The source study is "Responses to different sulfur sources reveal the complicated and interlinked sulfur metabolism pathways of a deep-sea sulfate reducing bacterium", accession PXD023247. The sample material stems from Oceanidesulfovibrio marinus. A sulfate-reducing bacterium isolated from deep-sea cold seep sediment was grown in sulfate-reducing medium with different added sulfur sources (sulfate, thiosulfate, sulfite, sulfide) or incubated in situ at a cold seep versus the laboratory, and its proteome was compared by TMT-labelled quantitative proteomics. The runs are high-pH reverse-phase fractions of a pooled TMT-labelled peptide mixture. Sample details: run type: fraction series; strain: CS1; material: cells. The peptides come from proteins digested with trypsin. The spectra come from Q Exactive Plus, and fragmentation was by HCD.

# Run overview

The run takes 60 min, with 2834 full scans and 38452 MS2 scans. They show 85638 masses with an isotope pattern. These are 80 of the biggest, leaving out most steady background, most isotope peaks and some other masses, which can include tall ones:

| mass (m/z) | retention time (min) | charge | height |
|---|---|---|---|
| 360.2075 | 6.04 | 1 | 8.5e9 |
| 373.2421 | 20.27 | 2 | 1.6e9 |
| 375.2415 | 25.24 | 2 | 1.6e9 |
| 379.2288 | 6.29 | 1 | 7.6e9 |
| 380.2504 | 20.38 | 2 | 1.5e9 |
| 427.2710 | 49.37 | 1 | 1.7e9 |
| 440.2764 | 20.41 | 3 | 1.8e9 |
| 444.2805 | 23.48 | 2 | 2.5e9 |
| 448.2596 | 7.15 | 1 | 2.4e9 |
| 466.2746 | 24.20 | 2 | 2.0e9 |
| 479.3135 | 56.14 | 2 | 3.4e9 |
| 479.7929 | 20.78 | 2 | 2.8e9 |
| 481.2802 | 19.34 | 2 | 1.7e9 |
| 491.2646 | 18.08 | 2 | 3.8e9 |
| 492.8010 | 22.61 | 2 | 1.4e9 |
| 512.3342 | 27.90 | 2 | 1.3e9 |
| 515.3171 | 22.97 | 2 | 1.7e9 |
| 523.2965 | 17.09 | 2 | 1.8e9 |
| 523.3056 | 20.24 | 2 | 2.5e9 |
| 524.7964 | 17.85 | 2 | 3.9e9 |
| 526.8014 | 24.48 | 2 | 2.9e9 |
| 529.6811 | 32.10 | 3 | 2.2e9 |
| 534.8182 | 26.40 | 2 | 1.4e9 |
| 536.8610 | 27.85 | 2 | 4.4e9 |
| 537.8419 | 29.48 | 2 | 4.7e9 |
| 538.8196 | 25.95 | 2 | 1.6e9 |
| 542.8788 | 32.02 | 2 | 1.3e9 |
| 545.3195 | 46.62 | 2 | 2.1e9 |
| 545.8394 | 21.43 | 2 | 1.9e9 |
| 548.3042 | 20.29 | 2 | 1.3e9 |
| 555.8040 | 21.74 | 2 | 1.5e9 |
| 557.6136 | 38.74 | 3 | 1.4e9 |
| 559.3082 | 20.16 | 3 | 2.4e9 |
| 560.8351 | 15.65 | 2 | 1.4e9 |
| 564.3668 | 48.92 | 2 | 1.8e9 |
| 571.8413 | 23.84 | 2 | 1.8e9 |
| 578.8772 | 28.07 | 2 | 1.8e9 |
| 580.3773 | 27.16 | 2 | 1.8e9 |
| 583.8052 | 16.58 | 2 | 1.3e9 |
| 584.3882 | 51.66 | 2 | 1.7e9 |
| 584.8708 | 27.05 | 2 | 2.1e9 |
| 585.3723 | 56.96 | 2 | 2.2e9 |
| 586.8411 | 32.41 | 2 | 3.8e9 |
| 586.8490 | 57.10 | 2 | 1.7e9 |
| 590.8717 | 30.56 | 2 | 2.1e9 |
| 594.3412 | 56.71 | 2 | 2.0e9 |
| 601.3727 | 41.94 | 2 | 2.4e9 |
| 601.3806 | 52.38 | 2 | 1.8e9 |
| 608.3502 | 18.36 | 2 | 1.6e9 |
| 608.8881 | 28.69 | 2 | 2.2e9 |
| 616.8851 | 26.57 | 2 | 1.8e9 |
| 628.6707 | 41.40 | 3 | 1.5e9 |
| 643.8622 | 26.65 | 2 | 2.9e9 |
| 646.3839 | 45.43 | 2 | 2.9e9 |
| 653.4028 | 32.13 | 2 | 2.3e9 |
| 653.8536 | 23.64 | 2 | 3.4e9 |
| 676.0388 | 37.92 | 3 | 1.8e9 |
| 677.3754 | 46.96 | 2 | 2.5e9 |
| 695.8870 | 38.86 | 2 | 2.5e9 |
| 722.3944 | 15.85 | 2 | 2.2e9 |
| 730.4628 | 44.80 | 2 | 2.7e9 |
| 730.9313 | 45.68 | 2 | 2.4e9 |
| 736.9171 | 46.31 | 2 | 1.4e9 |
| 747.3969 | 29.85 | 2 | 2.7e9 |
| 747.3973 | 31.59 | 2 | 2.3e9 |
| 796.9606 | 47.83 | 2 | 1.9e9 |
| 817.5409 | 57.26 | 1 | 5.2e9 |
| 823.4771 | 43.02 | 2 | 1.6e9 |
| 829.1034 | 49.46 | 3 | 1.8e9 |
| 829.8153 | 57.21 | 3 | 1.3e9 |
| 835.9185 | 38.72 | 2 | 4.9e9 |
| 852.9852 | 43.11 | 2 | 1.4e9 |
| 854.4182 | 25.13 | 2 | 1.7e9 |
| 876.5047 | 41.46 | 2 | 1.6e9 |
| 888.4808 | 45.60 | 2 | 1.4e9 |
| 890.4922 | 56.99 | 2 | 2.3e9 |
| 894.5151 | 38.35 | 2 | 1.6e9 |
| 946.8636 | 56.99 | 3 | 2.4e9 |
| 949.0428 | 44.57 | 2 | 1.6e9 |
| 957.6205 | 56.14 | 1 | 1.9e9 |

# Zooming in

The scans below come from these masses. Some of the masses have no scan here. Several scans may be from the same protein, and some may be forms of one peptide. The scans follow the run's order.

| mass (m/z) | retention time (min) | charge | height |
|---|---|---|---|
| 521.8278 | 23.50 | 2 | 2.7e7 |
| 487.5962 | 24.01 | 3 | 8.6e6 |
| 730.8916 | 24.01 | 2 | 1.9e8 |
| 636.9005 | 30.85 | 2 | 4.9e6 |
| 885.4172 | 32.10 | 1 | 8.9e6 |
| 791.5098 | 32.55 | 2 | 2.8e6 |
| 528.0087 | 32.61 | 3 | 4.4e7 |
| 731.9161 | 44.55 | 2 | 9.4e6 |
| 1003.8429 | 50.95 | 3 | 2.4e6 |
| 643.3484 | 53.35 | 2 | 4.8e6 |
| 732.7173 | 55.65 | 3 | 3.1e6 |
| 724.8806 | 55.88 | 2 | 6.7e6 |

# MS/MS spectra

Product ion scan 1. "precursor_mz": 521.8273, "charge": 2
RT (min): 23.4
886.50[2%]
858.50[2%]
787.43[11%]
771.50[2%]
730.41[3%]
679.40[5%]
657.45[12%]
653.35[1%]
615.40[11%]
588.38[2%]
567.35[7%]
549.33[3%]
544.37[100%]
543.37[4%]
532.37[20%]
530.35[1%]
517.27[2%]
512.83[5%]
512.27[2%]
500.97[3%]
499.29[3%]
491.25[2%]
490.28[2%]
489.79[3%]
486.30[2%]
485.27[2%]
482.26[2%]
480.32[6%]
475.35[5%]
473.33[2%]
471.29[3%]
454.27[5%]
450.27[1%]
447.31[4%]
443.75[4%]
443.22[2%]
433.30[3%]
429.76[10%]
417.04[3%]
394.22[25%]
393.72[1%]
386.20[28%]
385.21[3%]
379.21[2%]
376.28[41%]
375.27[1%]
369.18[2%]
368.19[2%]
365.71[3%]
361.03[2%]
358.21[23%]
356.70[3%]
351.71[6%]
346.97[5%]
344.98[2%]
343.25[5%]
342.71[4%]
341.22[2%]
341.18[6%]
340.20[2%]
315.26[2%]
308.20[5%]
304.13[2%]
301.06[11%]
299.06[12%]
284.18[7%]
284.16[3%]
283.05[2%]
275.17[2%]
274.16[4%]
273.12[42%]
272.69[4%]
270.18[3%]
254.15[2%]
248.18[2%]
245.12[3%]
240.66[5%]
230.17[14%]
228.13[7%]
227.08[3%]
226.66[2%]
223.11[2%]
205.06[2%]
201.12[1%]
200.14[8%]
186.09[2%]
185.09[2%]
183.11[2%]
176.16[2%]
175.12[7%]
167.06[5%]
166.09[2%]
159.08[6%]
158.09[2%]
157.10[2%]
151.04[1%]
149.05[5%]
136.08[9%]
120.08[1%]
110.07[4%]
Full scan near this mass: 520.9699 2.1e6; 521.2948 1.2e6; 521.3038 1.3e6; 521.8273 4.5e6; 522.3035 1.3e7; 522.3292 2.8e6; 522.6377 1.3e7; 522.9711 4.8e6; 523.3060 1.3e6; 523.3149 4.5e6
Candidates:
  SANIIPAK[+229.1629] (99%)
Peak assignments: b2 at 159.08 | cleaved tag at 230.17 | a3 at 245.12 | b3 at 273.12 | internal NII at 341.22 | a4 at 358.21 | b4-H2O at 368.19 | b4-NH3 at 369.18 | y1 at 376.28 | b4 at 386.20 | y2 at 447.31 | a5 at 471.29 | b5-NH3 at 482.26 | b5 at 499.29 | y3 at 544.37 | y4 at 657.45

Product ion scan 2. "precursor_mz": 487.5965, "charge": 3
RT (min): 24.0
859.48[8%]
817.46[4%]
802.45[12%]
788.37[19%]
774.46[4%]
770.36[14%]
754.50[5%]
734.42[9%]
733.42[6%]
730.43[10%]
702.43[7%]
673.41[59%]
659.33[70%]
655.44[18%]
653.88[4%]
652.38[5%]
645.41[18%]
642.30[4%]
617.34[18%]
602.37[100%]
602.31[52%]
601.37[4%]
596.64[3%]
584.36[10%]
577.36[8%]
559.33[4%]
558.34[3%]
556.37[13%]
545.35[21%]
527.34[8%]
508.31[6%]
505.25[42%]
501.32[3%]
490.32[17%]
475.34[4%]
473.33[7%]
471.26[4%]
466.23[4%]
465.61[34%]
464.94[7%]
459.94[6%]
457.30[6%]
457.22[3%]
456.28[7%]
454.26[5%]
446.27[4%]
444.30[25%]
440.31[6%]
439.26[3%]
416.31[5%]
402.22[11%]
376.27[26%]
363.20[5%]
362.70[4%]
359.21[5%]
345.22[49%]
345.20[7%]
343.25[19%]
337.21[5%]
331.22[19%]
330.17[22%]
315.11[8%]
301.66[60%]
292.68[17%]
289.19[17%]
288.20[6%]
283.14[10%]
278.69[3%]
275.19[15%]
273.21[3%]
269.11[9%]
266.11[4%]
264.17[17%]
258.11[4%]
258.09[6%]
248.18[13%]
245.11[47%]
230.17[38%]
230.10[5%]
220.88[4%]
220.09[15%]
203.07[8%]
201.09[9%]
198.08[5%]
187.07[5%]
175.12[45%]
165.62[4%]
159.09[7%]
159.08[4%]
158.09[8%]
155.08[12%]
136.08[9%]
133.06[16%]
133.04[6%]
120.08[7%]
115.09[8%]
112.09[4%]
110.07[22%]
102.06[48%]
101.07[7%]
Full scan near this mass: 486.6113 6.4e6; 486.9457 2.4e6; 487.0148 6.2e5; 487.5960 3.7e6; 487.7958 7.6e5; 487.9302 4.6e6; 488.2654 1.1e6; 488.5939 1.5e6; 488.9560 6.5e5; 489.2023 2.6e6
Candidates:
  [+229.1629]-TLTGAEGPC[+57.0215]GIR (99%)
Peak assignments: imm(E) at 102.06 | imm(R-NH3) at 112.09 | imm(C(cam)) at 133.04 | internal GP at 155.08 | y1-NH3 at 158.09 | internal TG at 159.08 | y1 at 175.12 | internal EG at 187.07 | internal AE at 201.09 | internal PC[+57.0215]-CO at 230.10 | cleaved tag at 230.17 | internal PC[+57.0215] at 258.09 | internal GAE at 258.11 | y2 at 288.20 | y5++ at 301.66 | internal GPC[+57.0215] at 315.11 | y6++ at 330.17 | b1 at 331.22 | y3 at 345.22 | a2 at 416.31 | b2 at 444.30 | y4 at 505.25 | b3-H2O at 527.34 | b3 at 545.35 | b4-H2O at 584.36 | y5 at 602.31 | b4 at 602.37 | y6-NH3 at 642.30 | a5 at 645.41 | y6 at 659.33 | b5 at 673.41 | y7-H2O at 770.36 | a6 at 774.46 | y7 at 788.37 | b6 at 802.45 | b7 at 859.48

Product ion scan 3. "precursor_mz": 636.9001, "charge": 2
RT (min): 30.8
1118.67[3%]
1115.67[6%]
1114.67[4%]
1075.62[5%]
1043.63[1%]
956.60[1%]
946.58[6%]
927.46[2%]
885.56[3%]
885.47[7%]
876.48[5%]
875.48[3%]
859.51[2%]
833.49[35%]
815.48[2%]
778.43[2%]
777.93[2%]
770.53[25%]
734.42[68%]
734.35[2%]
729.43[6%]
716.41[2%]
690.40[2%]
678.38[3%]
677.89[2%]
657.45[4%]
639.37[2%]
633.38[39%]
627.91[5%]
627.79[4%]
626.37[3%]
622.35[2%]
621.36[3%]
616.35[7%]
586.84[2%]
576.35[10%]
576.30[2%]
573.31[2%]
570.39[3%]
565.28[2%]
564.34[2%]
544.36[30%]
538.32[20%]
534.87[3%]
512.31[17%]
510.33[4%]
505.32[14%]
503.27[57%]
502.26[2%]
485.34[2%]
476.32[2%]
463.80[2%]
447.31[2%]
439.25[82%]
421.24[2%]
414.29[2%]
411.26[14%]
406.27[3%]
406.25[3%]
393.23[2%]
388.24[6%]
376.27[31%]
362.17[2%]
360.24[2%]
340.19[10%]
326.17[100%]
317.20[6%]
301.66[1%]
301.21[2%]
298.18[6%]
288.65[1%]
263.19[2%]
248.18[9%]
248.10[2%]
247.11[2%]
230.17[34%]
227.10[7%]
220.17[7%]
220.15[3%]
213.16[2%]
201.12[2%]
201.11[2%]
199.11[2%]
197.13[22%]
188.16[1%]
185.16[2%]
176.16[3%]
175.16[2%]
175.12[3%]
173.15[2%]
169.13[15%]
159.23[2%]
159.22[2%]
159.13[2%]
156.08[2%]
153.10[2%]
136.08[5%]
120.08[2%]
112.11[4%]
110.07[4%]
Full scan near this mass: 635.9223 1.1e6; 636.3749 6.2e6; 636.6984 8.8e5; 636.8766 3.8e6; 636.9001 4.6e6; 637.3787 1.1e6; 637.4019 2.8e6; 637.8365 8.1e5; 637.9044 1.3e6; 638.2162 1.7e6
Relative to scan 1, this peptide measures about 230.15 Da heavier. Shared peaks include scan 1's y1, y2, y3 and y4. Shifted by that mass: scan 1's b3 to 503.27, b4 to 616.35, b5 to 729.43.
Candidates:
  [+229.1629]-SAN[+0.9840]IIPAK[+229.1629] (99%)
Peak assignments: cleaved tag at 230.17 | b1 at 317.20 | a2 at 360.24 | y1 at 376.27 | b2 at 388.24 | internal N[+0.9840]IIP at 439.25 | y2 at 447.31 | b3 at 503.27 | y3 at 544.36 | b4 at 616.35 | y4 at 657.45 | b5 at 729.43 | y5 at 770.53 | y6 at 885.56 | y7 at 956.60

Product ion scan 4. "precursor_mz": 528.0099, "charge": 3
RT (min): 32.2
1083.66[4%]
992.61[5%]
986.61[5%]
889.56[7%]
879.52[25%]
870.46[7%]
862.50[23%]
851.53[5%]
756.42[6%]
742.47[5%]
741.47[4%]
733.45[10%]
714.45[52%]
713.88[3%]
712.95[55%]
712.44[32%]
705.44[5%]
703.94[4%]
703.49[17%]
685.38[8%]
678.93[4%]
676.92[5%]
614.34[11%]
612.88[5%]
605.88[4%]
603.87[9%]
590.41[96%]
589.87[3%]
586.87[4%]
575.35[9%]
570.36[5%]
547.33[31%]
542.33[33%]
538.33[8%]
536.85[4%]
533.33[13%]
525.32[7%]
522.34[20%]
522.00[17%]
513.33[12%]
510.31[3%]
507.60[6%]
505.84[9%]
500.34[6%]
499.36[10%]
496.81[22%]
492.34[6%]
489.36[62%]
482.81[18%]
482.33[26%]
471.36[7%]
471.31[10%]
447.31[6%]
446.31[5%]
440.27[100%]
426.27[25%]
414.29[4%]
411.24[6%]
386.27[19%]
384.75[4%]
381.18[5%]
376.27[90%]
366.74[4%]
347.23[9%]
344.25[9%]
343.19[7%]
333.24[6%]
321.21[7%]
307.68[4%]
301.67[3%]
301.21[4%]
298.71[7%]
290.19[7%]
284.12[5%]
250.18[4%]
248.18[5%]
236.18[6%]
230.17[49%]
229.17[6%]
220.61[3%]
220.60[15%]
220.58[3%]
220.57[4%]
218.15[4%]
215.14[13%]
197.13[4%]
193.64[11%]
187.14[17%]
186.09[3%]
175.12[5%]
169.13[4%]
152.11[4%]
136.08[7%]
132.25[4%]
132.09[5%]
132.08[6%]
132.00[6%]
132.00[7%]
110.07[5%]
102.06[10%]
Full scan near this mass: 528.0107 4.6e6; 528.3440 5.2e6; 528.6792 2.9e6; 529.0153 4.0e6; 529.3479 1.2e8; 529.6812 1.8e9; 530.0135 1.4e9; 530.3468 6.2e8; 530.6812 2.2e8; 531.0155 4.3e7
Candidates:
  [+229.1629]-RLPPGEITLK[+229.1629] (99%)
Peak assignments: imm(E) at 102.06 | internal IT-CO at 187.14 | b1++ at 193.64 | internal IT-H2O at 197.13 | internal IT at 215.14 | cleaved tag at 230.17 | b2++ at 250.18 | internal PGE at 284.12 | b3-NH3++ at 290.19 | b3++ at 298.71 | b4++ at 347.23 | y1 at 376.27 | internal PPGE at 381.18 | b1 at 386.27 | b6++ at 440.27 | a2 at 471.36 | b2-NH3 at 482.33 | y2 at 489.36 | b7++ at 496.81 | b2 at 499.36 | parent-H2O+++ at 522.00 | parent-H2O+++ iso1 at 522.34 | y8-H2O++ at 533.33 | b8-H2O++ at 538.33 | y8++ at 542.33 | b8++ at 547.33 | y9-H2O++ at 589.87 | y3 at 590.41 | b9++ at 603.87 | y4 at 703.49 | b5-NH3 at 733.45 | a6 at 851.53 | b6-NH3 at 862.50 | b6 at 879.52 | y6 at 889.56 | y7 at 986.61 | b7 at 992.61 | y8 at 1083.66

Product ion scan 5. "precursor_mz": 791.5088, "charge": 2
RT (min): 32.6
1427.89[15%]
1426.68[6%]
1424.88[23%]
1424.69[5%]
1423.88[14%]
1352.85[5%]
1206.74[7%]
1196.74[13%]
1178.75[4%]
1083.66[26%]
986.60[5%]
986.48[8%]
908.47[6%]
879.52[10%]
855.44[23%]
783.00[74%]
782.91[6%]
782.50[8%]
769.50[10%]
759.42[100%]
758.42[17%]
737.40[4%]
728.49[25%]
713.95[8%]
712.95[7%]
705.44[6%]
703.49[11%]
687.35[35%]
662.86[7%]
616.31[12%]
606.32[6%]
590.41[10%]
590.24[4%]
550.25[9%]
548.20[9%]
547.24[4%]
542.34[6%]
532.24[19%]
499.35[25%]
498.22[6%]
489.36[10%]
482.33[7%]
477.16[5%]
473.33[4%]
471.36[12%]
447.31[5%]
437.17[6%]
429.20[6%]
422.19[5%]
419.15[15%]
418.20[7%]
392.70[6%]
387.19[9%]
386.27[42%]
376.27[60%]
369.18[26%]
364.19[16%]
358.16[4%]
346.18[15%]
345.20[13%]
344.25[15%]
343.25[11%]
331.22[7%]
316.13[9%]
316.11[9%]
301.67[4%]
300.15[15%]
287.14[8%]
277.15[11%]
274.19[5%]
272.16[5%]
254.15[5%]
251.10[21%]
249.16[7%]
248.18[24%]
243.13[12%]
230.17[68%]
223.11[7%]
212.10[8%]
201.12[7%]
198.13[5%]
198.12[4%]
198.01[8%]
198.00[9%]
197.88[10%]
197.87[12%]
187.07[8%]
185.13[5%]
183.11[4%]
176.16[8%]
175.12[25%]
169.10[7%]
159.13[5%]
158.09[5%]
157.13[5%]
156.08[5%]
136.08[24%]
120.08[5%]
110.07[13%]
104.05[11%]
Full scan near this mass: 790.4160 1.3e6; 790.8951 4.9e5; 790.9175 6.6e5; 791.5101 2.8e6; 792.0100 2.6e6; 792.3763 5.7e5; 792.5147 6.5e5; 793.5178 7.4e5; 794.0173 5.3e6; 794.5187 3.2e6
Same neutral mass as scan 4, in a different charge state and at about the same time. Recurring here: scan 4's b6, y1, y2, y3, y4, y7, y8 and y8++.
Candidates:
  [+229.1629]-RLPPGEITLK[+229.1629] (99%)
Peak assignments: cleaved tag at 230.17 | internal GEI at 300.15 | y1 at 376.27 | b1 at 386.27 | a2 at 471.36 | b2-NH3 at 482.33 | y2 at 489.36 | b2 at 499.35 | y8++ at 542.34 | y3 at 590.41 | y4 at 703.49 | parent-H2O++ at 782.50 | parent-NH3++ at 783.00 | b6 at 879.52 | y7 at 986.60 | y8 at 1083.66 | a9 at 1178.75 | y9 at 1196.74 | b9 at 1206.74

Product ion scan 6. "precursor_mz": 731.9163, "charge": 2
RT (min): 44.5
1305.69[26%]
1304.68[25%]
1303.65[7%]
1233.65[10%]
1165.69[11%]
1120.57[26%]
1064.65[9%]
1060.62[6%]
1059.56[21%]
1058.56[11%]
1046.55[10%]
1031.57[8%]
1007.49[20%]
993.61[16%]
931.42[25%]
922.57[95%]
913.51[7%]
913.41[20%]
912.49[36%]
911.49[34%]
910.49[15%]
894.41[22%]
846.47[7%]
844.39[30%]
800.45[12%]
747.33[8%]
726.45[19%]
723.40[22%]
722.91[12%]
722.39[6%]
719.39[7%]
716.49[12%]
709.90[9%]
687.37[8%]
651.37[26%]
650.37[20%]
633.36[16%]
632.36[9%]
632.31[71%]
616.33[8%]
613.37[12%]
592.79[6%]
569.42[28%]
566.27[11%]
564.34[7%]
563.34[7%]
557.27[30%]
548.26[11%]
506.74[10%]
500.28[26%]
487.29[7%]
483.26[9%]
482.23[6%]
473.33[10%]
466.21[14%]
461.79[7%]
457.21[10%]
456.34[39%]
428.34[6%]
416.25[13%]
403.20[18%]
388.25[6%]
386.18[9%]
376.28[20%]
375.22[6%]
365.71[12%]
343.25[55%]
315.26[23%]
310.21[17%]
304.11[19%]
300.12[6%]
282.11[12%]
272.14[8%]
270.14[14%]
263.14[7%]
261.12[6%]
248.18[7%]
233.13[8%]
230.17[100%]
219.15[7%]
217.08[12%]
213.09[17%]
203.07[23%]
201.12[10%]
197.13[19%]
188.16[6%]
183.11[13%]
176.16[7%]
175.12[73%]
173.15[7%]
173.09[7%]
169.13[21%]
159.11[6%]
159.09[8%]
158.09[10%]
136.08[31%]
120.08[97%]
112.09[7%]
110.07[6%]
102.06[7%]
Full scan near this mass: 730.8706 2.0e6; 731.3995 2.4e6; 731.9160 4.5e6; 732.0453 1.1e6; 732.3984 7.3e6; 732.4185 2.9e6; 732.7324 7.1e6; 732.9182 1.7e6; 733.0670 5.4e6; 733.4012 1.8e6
Candidates:
  [+229.1629]-LLIFNTENNR (99%)
Peak assignments: imm(E) at 102.06 | imm(R-NH3) at 112.09 | imm(F) at 120.08 | y1-NH3 at 158.09 | y1 at 175.12 | cleaved tag at 230.17 | y2-NH3 at 272.14 | a1 at 315.26 | b1 at 343.25 | y3-NH3 at 386.18 | y3 at 403.20 | a2 at 428.34 | b2 at 456.34 | b3 at 569.42 | b4 at 716.49 | parent-H2O++ at 722.91 | parent-NH3++ at 723.40 | y6 at 747.33 | y7 at 894.41 | y8 at 1007.49 | b7 at 1060.62 | y9 at 1120.57
Likely also present: [+229.1629]-AESDPDSVTAAPVLLPVER (3+, m/z 732.40): y4 at 500.28 | y5 at 613.37 | b4 at 632.31 | y6 at 726.45 | b6 at 844.39 | y8 at 922.57 | b7 at 931.42 | y9 at 993.61 | y10 at 1064.65 | y11 at 1165.69

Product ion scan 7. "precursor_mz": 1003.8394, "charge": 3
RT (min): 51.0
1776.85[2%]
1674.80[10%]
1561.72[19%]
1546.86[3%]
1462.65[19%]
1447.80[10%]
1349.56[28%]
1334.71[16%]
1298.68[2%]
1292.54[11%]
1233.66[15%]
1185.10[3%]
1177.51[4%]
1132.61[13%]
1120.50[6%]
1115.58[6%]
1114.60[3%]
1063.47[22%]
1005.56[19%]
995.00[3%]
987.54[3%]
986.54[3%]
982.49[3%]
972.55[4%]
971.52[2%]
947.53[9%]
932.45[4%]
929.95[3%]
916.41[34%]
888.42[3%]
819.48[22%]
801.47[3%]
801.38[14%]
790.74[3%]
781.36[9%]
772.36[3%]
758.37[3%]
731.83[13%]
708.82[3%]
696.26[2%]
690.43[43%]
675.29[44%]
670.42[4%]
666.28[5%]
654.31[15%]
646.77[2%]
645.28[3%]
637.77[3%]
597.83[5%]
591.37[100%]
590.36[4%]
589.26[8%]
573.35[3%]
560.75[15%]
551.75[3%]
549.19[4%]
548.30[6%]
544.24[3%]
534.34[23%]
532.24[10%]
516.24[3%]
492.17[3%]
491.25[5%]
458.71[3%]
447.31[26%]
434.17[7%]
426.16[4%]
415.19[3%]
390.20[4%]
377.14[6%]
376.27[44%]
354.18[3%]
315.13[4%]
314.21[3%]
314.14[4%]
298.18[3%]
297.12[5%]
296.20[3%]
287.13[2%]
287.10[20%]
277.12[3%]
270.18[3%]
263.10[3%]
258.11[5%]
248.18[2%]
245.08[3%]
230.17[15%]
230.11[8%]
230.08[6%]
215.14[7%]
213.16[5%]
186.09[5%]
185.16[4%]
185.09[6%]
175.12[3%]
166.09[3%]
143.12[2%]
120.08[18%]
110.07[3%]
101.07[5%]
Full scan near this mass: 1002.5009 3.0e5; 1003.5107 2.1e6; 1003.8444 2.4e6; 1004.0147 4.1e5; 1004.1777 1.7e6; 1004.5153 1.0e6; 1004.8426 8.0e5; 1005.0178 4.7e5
Candidates:
  [+229.1629]-C[+57.0215]TYFDFGGDGLVLTTQGQEVGSAK[+229.1629] as its M+1 isotope (99%)
Peak assignments: imm(Q) at 101.07 | imm(F) at 120.08 | internal LV-CO at 185.16 | internal QG at 186.09 | internal LV at 213.16 | internal LT at 215.14 | internal GGD at 230.08 | internal TQ at 230.11 | cleaved tag at 230.17 | internal QE at 258.11 | internal FD at 263.10 | internal GLV at 270.18 | internal GGDG at 287.10 | internal TQG at 287.13 | internal VLT-H2O at 296.20 | internal GQE-H2O at 297.12 | internal QGQ at 314.14 | internal VLT at 314.21 | internal GQE at 315.13 | y1 at 376.27 | internal DFGG at 377.14 | b1 at 390.20 | internal TQGQ at 415.19 | y2 at 447.31 | b2 at 491.25 | y3 at 534.34 | y4-H2O at 573.35 | y4 at 591.37 | b3 at 654.31 | y5 at 690.43 | b4 at 801.38 | y6-H2O at 801.47 | y6 at 819.48 | b5 at 916.41 | y7 at 947.53 | y8-H2O at 986.54 | y8-H2O iso1 at 987.54 | b6 at 1063.47 | y9-H2O at 1114.60 | y9-NH3 at 1115.58 | b7 at 1120.50 | y9 at 1132.61 | b8 at 1177.51 | y10 at 1233.66 | b9 at 1292.54 | y11 at 1334.71 | b10 at 1349.56 | y12 at 1447.80 | b11 at 1462.65 | y13 at 1546.86 | b12 at 1561.72 | b13 at 1674.80

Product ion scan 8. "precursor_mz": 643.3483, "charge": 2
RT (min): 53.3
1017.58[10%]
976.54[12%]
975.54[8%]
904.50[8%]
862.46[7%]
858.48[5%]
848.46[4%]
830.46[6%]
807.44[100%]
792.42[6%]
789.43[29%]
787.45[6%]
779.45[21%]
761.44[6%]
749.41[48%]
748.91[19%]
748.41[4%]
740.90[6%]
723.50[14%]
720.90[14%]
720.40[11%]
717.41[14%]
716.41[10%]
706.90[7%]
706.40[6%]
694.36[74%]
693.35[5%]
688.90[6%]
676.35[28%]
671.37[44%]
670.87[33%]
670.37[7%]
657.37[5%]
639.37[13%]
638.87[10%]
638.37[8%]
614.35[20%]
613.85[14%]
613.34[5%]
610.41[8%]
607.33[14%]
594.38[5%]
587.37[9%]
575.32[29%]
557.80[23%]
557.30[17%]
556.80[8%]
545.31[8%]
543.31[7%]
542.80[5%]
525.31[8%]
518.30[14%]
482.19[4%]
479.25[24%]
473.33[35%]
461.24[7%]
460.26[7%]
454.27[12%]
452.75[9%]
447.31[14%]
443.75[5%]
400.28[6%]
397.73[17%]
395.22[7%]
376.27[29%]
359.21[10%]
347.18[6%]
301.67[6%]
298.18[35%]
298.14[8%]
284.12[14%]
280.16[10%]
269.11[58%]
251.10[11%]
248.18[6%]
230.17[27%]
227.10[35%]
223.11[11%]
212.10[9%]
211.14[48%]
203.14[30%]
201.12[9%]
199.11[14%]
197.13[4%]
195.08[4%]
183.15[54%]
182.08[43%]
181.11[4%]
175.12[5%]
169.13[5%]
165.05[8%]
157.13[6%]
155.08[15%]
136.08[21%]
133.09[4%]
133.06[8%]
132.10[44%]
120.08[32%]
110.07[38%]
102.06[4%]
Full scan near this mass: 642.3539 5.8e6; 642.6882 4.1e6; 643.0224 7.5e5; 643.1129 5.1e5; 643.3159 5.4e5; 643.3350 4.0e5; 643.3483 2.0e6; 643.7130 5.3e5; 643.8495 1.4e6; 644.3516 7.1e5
Candidates:
  [+229.1629]-ETFSLPLSY (99%)
Peak assignments: imm(E) at 102.06 | imm(F) at 120.08 | imm(Y) at 136.08 | y1 at 182.08 | cleaved tag at 230.17 | y2-H2O at 251.10 | y2 at 269.11 | internal SLP-H2O at 280.16 | internal SLP at 298.18 | b1 at 359.21 | b2 at 460.26 | y4-H2O at 461.24 | y4 at 479.25 | b3 at 607.33 | b4-H2O at 676.35 | b4 at 694.36 | a5 at 779.45 | b5-H2O at 789.43 | b5 at 807.44 | b6 at 904.50 | b7 at 1017.58

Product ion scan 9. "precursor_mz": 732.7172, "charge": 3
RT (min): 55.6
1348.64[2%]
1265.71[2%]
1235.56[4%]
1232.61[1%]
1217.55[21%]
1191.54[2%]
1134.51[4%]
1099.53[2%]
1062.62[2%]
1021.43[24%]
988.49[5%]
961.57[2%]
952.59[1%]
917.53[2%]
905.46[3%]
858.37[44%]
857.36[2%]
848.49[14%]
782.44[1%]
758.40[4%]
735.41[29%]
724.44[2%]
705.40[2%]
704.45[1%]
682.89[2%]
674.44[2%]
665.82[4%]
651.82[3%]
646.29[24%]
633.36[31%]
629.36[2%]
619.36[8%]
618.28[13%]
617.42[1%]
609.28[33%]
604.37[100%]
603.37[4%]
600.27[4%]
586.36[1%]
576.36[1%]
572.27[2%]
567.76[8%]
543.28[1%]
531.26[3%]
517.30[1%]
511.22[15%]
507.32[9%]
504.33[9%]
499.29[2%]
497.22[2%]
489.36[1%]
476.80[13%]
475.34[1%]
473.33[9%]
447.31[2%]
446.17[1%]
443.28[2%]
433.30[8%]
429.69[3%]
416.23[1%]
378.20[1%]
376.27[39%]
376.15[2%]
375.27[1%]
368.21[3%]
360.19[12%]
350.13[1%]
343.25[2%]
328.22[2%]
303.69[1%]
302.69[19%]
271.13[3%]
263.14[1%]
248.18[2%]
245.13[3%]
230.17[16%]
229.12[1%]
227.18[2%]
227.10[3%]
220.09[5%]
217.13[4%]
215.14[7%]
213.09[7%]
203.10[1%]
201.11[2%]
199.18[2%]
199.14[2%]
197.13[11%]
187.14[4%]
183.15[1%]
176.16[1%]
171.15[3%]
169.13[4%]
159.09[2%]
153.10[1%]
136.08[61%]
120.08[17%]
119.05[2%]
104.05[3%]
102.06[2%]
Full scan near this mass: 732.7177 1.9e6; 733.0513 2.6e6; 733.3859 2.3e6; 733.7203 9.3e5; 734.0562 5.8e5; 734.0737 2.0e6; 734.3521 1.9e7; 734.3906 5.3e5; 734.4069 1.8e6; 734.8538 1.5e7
Candidates:
  [+229.1629]-GEDDPDYLTIIMPMK[+229.1629] (99%)
Peak assignments: imm(E) at 102.06 | imm(M) at 104.05 | imm(Y) at 136.08 | internal LT-CO at 187.14 | internal LT-H2O at 197.13 | internal II-CO at 199.18 | internal DP at 213.09 | internal LT at 215.14 | internal II at 227.18 | cleaved tag at 230.17 | y3++ at 302.69 | internal LTI at 328.22 | internal YLT-H2O at 360.19 | y4++ at 368.21 | internal PDY at 376.15 | y1 at 376.27 | internal YLT at 378.20 | b2 at 416.23 | y2 at 507.32 | b3 at 531.26 | y3-H2O at 586.36 | y3 at 604.37 | b4 at 646.29 | y4 at 735.41 | y5 at 848.49 | b6 at 858.37 | y6 at 961.57 | b7 at 1021.43 | y7 at 1062.62 | b8 at 1134.51 | b9-H2O at 1217.55 | b9 at 1235.56 | b10 at 1348.64

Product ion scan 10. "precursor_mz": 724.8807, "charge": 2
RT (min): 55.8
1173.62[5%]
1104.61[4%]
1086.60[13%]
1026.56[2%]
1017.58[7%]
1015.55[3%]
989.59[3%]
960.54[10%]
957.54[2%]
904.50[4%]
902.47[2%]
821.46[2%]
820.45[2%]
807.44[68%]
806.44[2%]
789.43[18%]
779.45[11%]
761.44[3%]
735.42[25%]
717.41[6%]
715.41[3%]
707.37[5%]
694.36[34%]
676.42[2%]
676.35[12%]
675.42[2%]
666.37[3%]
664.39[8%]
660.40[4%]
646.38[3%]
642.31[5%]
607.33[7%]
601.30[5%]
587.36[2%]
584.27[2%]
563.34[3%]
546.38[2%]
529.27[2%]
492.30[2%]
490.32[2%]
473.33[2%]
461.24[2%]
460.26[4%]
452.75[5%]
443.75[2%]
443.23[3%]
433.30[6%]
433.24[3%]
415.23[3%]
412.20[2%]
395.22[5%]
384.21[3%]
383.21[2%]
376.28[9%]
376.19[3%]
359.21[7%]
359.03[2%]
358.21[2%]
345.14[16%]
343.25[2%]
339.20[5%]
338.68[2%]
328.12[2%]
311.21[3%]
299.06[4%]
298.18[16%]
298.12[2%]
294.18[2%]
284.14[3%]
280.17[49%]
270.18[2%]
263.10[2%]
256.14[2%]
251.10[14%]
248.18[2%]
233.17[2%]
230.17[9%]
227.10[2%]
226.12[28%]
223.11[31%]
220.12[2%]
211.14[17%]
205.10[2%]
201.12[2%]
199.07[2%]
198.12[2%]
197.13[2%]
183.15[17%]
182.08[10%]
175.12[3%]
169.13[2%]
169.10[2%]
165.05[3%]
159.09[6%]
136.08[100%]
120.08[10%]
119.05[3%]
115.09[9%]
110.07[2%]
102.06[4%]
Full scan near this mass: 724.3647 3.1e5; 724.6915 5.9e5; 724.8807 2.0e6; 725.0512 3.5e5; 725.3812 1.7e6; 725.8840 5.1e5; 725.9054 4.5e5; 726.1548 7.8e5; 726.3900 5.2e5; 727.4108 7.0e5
Against scan 8, the neutral mass is about 163.06 Da heavier. Recurring here: that scan's b1, b2, b3, b4, b5, b6, b7 and y1. Shifted by that mass: that scan's y4 to 642.31 (y5 here).
Candidates:
  [+229.1629]-ETFSLPLSYY (99%)
Peak assignments: imm(E) at 102.06 | imm(F) at 120.08 | imm(Y) at 136.08 | y1 at 182.08 | internal LP-CO at 183.15 | internal SL at 201.12 | internal LP at 211.14 | internal SY-CO at 223.11 | cleaved tag at 230.17 | internal SY at 251.10 | internal SLP-H2O at 280.17 | internal SLP at 298.18 | y2 at 345.14 | b1 at 359.21 | b2 at 460.26 | internal PLSY at 461.24 | b3 at 607.33 | y5 at 642.31 | a4 at 666.37 | b4-H2O at 676.35 | b4 at 694.36 | a5 at 779.45 | b5-H2O at 789.43 | b5 at 807.44 | b6 at 904.50 | a7 at 989.59 | b7 at 1017.58 | b8-H2O at 1086.60 | b8 at 1104.61

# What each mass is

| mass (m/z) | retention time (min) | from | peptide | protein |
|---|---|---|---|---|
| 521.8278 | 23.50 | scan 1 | SANIIPAK[+229.1629] | Beta sliding clamp (A0A6P1ZNG6) |
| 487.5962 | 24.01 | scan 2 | [+229.1629]-TLTGAEGPC[+57.0215]GIR | Beta sliding clamp (A0A6P1ZNG6) |
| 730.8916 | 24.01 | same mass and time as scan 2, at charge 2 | [+229.1629]-TLTGAEGPC[+57.0215]GIR | Beta sliding clamp (A0A6P1ZNG6) |
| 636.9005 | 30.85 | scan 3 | [+229.1629]-SAN[+0.9840]IIPAK[+229.1629] | Beta sliding clamp (A0A6P1ZNG6) |
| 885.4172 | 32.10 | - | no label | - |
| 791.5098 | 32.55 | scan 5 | [+229.1629]-RLPPGEITLK[+229.1629] | Beta sliding clamp (A0A6P1ZNG6) |
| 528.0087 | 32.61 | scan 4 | [+229.1629]-RLPPGEITLK[+229.1629] | Beta sliding clamp (A0A6P1ZNG6) |
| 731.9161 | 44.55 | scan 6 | [+229.1629]-LLIFNTENNR | Beta sliding clamp (A0A6P1ZNG6) |
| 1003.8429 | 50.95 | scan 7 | [+229.1629]-C[+57.0215]TYFDFGGDGLVLTTQGQEVGSAK[+229.1629] as its M+1 isotope | Beta sliding clamp (A0A6P1ZNG6) |
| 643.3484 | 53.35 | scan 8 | [+229.1629]-ETFSLPLSY | Beta sliding clamp (A0A6P1ZNG6) |
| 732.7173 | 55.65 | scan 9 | [+229.1629]-GEDDPDYLTIIMPMK[+229.1629] | Beta sliding clamp (A0A6P1ZNG6) |
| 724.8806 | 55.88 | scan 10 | [+229.1629]-ETFSLPLSYY | Beta sliding clamp (A0A6P1ZNG6) |

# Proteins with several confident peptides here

- Scans 1, 2, 3, 4, 5, 6, 7, 8, 9 and 10: 8 peptides of Beta sliding clamp (DQK91_03980, A0A6P1ZNG6). These scans cover residues 17-24, 80-89, 238-247, 281-314 and 350-376 of its 388 residues.